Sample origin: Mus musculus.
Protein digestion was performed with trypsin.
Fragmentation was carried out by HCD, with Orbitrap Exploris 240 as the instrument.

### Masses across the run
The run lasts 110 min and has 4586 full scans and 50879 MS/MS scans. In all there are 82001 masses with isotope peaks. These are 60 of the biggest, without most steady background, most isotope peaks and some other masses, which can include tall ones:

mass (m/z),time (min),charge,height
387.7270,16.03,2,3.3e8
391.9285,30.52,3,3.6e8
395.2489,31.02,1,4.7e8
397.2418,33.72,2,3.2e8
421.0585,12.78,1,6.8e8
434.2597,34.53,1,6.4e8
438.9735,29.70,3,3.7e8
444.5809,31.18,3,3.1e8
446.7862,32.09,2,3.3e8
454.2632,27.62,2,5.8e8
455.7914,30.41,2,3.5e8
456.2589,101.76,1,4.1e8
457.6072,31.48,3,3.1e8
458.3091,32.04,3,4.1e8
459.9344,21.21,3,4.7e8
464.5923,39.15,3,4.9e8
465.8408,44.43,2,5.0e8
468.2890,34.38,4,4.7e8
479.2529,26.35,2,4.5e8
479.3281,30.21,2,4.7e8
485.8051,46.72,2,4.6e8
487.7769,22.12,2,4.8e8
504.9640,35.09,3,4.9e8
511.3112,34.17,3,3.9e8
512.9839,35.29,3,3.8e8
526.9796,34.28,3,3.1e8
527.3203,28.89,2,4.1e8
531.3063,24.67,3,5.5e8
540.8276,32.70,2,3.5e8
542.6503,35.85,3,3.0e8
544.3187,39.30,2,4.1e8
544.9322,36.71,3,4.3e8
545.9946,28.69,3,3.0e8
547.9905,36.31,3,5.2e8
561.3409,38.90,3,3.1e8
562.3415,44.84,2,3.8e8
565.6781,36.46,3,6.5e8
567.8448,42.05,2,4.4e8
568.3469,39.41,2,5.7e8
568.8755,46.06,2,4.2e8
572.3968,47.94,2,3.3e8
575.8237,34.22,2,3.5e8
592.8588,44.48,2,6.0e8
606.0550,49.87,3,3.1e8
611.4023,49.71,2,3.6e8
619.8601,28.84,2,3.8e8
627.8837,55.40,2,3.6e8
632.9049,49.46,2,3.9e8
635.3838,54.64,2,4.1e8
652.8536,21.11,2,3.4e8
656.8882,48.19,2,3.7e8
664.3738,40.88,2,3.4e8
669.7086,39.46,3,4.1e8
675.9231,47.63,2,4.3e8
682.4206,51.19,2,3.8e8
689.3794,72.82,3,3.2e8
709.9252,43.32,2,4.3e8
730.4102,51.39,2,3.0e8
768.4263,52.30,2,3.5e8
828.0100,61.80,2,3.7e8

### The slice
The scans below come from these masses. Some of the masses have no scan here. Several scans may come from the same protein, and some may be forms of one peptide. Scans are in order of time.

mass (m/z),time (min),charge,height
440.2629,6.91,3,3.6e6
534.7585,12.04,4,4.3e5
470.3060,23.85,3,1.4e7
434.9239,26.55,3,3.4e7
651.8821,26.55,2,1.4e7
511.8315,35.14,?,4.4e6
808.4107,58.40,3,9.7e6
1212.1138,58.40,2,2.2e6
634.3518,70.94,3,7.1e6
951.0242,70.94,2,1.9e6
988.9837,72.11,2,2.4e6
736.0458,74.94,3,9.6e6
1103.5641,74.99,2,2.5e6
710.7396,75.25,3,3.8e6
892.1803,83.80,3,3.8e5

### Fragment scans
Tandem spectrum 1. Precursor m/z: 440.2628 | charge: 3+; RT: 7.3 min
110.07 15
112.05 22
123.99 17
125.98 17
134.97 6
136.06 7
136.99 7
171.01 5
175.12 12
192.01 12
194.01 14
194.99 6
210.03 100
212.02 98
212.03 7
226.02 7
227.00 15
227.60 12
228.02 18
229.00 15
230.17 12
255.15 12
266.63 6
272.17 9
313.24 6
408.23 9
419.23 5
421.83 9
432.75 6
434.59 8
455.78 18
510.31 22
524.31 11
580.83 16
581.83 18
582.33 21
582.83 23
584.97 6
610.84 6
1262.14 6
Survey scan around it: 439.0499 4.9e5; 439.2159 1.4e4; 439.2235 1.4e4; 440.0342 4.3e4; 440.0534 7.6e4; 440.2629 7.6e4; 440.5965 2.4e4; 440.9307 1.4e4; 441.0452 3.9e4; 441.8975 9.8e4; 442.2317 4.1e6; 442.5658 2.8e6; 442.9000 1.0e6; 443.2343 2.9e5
Identified fragments: nothing assigned
Proposed sequence: unassigned

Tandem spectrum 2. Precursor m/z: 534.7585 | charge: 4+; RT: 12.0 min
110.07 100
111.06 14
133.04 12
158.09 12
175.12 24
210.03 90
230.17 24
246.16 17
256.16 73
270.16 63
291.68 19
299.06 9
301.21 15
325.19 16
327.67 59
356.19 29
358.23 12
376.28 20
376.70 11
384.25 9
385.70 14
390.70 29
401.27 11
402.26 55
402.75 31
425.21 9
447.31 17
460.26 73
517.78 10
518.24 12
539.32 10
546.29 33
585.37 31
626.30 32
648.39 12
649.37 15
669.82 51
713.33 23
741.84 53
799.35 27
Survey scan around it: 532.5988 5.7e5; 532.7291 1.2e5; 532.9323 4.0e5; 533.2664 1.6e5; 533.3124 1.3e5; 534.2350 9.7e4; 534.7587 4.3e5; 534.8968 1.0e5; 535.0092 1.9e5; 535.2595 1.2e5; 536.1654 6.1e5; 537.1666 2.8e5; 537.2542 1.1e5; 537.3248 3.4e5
Identified fragments: 376.28: y1, 447.31: y2, 648.39: y4, 402.75: y5++, 460.26: y6++, 517.78: y7++, 546.29: y8++, 626.30: y9++, 669.82: y10++, 713.33: y11++, 741.84: y12++, 799.35: y13++, 301.21: b1, 402.26: b2, 539.32: b3, 270.16: b3++, 327.67: b4++, 356.19: b5++, 384.25: b2-H2O, 390.70: b6-H2O++, 110.07: imm H, 133.04: imm C(cam), 230.17: tag ion
Proposed sequence: [TMT6plex]-ATHDGSSC[Carbamidomethyl]GDDRNSAK[TMT6plex]
Confidence in the match: 99%

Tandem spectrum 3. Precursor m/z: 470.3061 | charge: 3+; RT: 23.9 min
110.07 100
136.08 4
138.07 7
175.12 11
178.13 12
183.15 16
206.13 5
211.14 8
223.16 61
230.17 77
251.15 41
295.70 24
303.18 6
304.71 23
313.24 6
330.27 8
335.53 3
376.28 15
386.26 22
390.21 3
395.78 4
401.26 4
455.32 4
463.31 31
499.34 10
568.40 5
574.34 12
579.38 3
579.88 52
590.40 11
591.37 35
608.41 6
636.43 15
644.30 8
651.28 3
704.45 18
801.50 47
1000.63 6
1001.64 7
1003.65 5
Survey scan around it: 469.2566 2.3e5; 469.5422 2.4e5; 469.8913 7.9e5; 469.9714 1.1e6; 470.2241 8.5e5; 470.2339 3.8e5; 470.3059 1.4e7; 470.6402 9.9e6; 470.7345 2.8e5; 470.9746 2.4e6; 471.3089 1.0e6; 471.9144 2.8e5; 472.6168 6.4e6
Identified fragments: 376.28: y1, 463.31: y2, 591.37: y3, 704.45: y4, 801.50: y5, 401.26: y5++, 579.88: y6++, 636.43: y7++, 251.15: b2, 608.41: b3, 304.71: b3++, 574.34: y3-NH3, 590.40: b3-H2O, 295.70: b3-H2O++, 223.16: a2, 183.15: internal PL-CO, 211.14: internal PL, 455.32: internal K[TMT6plex]P, 568.40: internal LK[TMT6plex]P, 110.07: imm H, 230.17: tag ion
Proposed sequence: HLK[TMT6plex]PLQSK[TMT6plex]
Confidence in the match: 99%

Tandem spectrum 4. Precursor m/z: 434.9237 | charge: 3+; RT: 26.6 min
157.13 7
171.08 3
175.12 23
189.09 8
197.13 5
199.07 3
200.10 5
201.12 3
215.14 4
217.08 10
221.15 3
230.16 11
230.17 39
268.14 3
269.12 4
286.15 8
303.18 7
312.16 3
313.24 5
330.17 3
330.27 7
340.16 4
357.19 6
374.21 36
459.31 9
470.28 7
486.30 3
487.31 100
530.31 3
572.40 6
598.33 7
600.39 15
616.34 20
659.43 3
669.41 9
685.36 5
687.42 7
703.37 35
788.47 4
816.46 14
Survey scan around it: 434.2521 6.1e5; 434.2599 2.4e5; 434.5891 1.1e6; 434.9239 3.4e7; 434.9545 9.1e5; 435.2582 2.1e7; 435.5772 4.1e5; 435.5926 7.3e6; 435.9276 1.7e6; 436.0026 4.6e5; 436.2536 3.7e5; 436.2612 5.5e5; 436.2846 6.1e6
Identified fragments: 175.12: y1, 487.31: b3, 703.37: b5, 816.46: b6, 685.36: b5-H2O, 459.31: a3, 788.47: a6, 189.09: internal TD-CO, 197.13: internal TL-H2O, 199.07: internal TD-H2O, 200.10: internal AQ, 201.12: internal VT, 215.14: internal TL, 217.08: internal TD, 312.16: internal DTL-H2O, 330.17: internal DTL, 230.17: tag ion
Proposed sequence: [TMT6plex]-GVTDTLAQIR
Confidence in the match: 75%
Other contenders: none of these, probability 25%

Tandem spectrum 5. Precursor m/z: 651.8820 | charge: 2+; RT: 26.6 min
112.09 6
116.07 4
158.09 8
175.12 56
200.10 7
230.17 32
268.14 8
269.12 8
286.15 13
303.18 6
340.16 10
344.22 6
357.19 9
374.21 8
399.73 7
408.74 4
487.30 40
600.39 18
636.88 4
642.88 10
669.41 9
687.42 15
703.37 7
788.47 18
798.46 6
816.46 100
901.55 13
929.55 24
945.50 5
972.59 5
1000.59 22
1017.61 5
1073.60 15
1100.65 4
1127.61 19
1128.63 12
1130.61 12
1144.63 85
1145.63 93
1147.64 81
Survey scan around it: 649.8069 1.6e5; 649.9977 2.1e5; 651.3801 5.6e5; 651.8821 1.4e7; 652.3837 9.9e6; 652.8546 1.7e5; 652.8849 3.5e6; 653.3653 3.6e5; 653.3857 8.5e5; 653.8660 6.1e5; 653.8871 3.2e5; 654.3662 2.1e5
Identified fragments: 175.12: y1, 600.39: y5, 408.74: y7++, 487.30: b3, 703.37: b5, 816.46: b6, 1128.63: b9, 158.09: y1-NH3, 399.73: y7-H2O++, 798.46: b6-H2O, 788.47: a6, 1100.65: a9, 642.88: precursor-H2O++, 112.09: imm R-NH3, 230.17: tag ion
Proposed sequence: [TMT6plex]-GVTDTLAQIR
Confidence in the match: 40%
Other contenders: [TMT6plex]-GVTDTLAIQR, probability 40%; none of these, probability 20%
Two adjacent residues could be the other way round.

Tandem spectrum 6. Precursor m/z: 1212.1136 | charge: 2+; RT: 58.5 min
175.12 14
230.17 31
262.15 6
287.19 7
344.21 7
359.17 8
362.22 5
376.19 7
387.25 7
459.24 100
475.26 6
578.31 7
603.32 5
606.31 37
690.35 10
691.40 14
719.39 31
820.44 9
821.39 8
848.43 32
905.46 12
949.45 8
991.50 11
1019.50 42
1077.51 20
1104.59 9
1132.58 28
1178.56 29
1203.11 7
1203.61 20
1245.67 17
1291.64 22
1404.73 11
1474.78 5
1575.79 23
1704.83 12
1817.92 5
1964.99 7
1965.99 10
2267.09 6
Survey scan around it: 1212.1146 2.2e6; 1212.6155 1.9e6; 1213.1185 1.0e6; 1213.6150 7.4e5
Identified fragments: 175.12: y1, 262.15: y2, 376.19: y3, 475.26: y4, 603.32: y5, 690.35: y6, 821.39: y7, 949.45: y8, 1077.51: y10, 1178.56: y11, 1291.64: y12, 1404.73: y13, 1575.79: y15, 1704.83: y16, 1817.92: y17, 1964.99: y18, 287.19: b1, 344.21: b2, 459.24: b3, 606.31: b4, 719.39: b5, 848.43: b6, 905.46: b7, 1019.50: b8, 1132.58: b9, 1245.67: b10, 1474.78: b13, 359.17: y3-NH3, 578.31: a4, 691.40: a5, 820.44: a6, 991.50: a8, 1104.59: a9, 1203.11: precursor-H2O++, 1203.61: precursor-NH3++, 230.17: tag ion, 1965.99: y18 isotope
Proposed sequence: [TMT6plex]-GGDFLEGNIITGAQMSQVNSR
Confidence in the match: 99%

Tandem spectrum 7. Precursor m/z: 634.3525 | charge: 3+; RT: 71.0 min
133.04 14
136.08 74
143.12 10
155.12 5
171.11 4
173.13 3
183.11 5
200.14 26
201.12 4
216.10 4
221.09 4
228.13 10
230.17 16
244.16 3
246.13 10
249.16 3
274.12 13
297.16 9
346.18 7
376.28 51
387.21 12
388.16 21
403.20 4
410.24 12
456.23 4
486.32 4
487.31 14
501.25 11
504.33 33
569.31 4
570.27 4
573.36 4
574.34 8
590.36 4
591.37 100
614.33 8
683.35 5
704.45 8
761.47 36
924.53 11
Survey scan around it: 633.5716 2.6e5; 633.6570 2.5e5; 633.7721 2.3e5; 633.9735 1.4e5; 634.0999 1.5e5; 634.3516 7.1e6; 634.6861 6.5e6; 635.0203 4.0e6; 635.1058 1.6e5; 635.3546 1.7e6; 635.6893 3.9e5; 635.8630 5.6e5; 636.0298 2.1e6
Identified fragments: 376.28: y1, 504.33: y2, 591.37: y3, 704.45: y4, 761.47: y5, 924.53: y6, 228.13: b2, 388.16: b3, 501.25: b4, 614.33: b5, 486.32: y2-H2O, 487.31: y2-NH3, 244.16: y2-NH3++, 573.36: y3-H2O, 574.34: y3-NH3, 200.14: a2, 143.12: internal GI-CO, 171.11: internal GI, 173.13: internal SL-CO, 183.11: internal SL-H2O, 201.12: internal SL, 216.10: internal SQ, 221.09: internal YG, 246.13: internal LC[Carbamidomethyl]-CO, 274.12: internal LC[Carbamidomethyl], 387.21: internal LC[Carbamidomethyl]L, 133.04: imm C(cam), 136.08: imm Y, 230.17: tag ion
Proposed sequence: NLC[Carbamidomethyl]LLYSLYGISQK[TMT6plex]
Confidence in the match: 99%

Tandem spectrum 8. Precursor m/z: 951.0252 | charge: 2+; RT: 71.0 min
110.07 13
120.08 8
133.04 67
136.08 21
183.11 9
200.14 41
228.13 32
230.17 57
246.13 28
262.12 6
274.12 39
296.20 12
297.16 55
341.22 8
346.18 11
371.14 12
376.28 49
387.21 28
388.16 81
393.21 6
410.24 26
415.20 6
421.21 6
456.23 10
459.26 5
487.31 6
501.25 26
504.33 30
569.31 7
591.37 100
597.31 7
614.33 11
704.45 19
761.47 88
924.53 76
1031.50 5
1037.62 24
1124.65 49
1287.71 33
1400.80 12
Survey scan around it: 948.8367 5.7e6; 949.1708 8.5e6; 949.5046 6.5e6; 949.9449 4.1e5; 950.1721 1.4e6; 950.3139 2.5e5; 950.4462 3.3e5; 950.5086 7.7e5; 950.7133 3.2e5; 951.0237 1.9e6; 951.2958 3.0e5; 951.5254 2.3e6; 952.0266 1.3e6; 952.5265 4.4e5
Same neutral mass as scan 7, at another charge and at about the same time. Recurring here: that scan's b4, b5, y1, y2, y3, y4, y5 and y6.
Identified fragments: 376.28: y1, 504.33: y2, 591.37: y3, 704.45: y4, 761.47: y5, 924.53: y6, 1037.62: y7, 1124.65: y8, 1287.71: y9, 1400.80: y10, 228.13: b2, 388.16: b3, 501.25: b4, 614.33: b5, 487.31: y2-NH3, 371.14: b3-NH3, 597.31: b5-NH3, 200.14: a2, 246.13: internal LC[Carbamidomethyl]-CO, 274.12: internal LC[Carbamidomethyl], 387.21: internal LC[Carbamidomethyl]L, 421.21: internal SLYG, 133.04: imm C(cam), 136.08: imm Y, 230.17: tag ion
Proposed sequence: NLC[Carbamidomethyl]LLYSLYGISQK[TMT6plex]
Confidence in the match: 99%

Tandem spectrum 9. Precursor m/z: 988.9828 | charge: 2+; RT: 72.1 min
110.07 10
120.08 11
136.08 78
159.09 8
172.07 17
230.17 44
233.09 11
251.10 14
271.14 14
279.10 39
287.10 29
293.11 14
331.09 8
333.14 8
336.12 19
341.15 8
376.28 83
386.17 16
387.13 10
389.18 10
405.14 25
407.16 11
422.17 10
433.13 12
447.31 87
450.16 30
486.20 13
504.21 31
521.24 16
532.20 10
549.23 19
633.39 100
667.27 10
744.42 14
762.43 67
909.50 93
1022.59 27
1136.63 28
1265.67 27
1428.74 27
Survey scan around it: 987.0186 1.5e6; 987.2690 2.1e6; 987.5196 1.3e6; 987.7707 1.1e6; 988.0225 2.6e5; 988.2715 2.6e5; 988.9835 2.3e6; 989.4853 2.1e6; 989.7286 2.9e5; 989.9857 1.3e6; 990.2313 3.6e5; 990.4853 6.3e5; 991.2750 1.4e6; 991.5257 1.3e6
Identified fragments: 376.28: y1, 447.31: y2, 633.39: y3, 762.43: y4, 909.50: y5, 1022.59: y6, 1136.63: y7, 1265.67: y8, 1428.74: y9, 279.10: b2, 336.12: b3, 450.16: b4, 549.23: b5, 744.42: y4-H2O, 433.13: b4-NH3, 532.20: b5-NH3, 251.10: a2, 422.17: a4, 521.24: a5, 172.07: internal GN, 271.14: internal GNV, 287.10: internal DGN, 293.11: internal YE, 386.17: internal DGNV, 407.16: internal YEN, 120.08: imm F, 136.08: imm Y, 159.09: imm W, 230.17: tag ion
Proposed sequence: YDGNVYENLFEWAK[TMT6plex]
Confidence in the match: 99%

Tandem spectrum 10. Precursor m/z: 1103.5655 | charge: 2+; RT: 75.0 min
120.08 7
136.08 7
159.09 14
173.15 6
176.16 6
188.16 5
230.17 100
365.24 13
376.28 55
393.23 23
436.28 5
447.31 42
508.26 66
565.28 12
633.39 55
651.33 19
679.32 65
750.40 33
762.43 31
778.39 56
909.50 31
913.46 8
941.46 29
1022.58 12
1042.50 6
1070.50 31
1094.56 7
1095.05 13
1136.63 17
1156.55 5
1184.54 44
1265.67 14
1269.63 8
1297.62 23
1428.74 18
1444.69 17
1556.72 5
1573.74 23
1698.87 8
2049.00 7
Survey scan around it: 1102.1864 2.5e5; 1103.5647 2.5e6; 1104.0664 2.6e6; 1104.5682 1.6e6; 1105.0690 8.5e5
Against scan 9, this peptide measures about 229.17 Da heavier. Recurring here: scan 9's y2, y3, y4, y5, y6, y7, y8 and y9. Moved by the same mass: that scan's b2 to 508.26, b3 to 565.28, b4 to 679.32, b5 to 778.39.
Identified fragments: 376.28: y1, 447.31: y2, 633.39: y3, 762.43: y4, 909.50: y5, 1022.58: y6, 1136.63: y7, 1265.67: y8, 1428.74: y9, 1698.87: y12, 393.23: b1, 508.26: b2, 565.28: b3, 679.32: b4, 778.39: b5, 941.46: b6, 1070.50: b7, 1184.54: b8, 1297.62: b9, 1444.69: b10, 1573.74: b11, 1556.72: b11-NH3, 365.24: a1, 651.33: a4, 750.40: a5, 913.46: a6, 1042.50: a7, 1156.55: a8, 1269.63: a9, 1094.56: precursor-H2O++, 1095.05: precursor-NH3++, 120.08: imm F, 136.08: imm Y, 159.09: imm W, 230.17: tag ion
Proposed sequence: [TMT6plex]-YDGNVYENLFEWAK[TMT6plex]
Confidence in the match: 99%

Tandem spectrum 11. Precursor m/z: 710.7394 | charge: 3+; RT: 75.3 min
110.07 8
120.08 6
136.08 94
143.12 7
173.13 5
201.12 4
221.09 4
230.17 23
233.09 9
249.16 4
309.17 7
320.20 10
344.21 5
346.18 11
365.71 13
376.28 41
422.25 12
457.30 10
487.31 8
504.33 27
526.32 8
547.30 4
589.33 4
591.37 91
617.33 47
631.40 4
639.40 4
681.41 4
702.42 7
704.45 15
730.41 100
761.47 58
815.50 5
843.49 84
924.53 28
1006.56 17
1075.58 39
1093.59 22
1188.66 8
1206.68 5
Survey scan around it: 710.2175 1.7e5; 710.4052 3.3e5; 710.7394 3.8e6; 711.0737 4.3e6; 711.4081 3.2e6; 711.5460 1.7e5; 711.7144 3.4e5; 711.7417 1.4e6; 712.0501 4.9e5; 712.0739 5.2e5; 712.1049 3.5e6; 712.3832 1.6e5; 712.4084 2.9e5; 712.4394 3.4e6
Compared with scan 8, this peptide measures about 229.16 Da heavier. The peaks in common include that scan's y1, y2, y3, y4, y5 and y6. Moved by the same mass: scan 8's b2 to 457.30, b3 to 617.33, b4 to 730.41, b5 to 843.49.
Identified fragments: 376.28: y1, 504.33: y2, 591.37: y3, 704.45: y4, 761.47: y5, 924.53: y6, 344.21: b1, 457.30: b2, 617.33: b3, 730.41: b4, 843.49: b5, 1006.56: b6, 1093.59: b7, 1206.68: b8, 487.31: y2-NH3, 1075.58: b7-H2O, 1188.66: b8-H2O, 589.33: a3, 702.42: a4, 815.50: a5, 173.13: internal SL-CO, 201.12: internal SL, 221.09: internal YG, 136.08: imm Y, 230.17: tag ion
Proposed sequence: [TMT6plex]-NLC[Carbamidomethyl]LLYSLYGISQK[TMT6plex]
Confidence in the match: 99%

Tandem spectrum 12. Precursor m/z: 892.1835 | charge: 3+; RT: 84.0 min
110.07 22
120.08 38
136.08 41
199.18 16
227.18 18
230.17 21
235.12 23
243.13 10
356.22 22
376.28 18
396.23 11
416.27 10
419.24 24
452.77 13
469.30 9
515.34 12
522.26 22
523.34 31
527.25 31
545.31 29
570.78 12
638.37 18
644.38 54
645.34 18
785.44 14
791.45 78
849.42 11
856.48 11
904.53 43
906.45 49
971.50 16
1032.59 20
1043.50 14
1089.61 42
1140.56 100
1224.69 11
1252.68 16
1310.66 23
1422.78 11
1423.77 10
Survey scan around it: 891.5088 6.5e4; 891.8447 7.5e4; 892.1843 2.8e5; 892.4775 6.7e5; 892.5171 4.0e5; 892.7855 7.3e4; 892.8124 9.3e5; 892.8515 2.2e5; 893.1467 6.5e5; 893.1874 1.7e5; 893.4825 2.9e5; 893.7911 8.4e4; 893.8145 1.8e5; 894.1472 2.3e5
Identified fragments: 376.28: y1, 523.34: y2, 638.37: y3, 785.44: y4, 856.48: y5, 971.50: y6, 1224.69: y20++, 227.18: b2, 356.22: b3, 469.30: b4, 199.18: a2, 120.08: imm F, 230.17: tag ion
Proposed sequence: ILELLTVTRPNAVALVDAFDFK[TMT6plex]
Confidence in the match: 90%

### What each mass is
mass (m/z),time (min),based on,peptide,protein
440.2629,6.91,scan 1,unknown,-
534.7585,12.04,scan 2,[TMT6plex]-ATHDGSSC[Carbamidomethyl]GDDRNSAK[TMT6plex],Lamp2
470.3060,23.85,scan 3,HLK[TMT6plex]PLQSK[TMT6plex],Acox1
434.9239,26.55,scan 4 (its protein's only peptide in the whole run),[TMT6plex]-GVTDTLAQIR (uncertain),"Srcin1, if the peptide is right (rests on one peptide)"
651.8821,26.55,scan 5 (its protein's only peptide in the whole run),[TMT6plex]-GVTDTLAQIR (only a guess),"Srcin1, if the peptide is right (rests on one peptide)"
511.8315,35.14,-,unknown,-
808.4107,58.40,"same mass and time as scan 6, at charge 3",[TMT6plex]-GGDFLEGNIITGAQMSQVNSR,Acox1
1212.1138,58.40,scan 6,[TMT6plex]-GGDFLEGNIITGAQMSQVNSR,Acox1
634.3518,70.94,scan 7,NLC[Carbamidomethyl]LLYSLYGISQK[TMT6plex],Acox1
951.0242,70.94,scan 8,NLC[Carbamidomethyl]LLYSLYGISQK[TMT6plex],Acox1
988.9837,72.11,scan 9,YDGNVYENLFEWAK[TMT6plex],Acox1
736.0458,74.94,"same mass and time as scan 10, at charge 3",[TMT6plex]-YDGNVYENLFEWAK[TMT6plex],Acox1
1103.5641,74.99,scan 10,[TMT6plex]-YDGNVYENLFEWAK[TMT6plex],Acox1
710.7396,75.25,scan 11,[TMT6plex]-NLC[Carbamidomethyl]LLYSLYGISQK[TMT6plex],Acox1
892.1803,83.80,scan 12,ILELLTVTRPNAVALVDAFDFK[TMT6plex],Acox1

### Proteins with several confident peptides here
- Scans 3, 6, 7, 8, 9, 10, 11 and 12: 5 peptides of Peroxisomal acyl-coenzyme A oxidase 1 (Acox1, Q9R0H0). These scans cover residues 557-613, 624-637 and 653-660 of its 661 residues.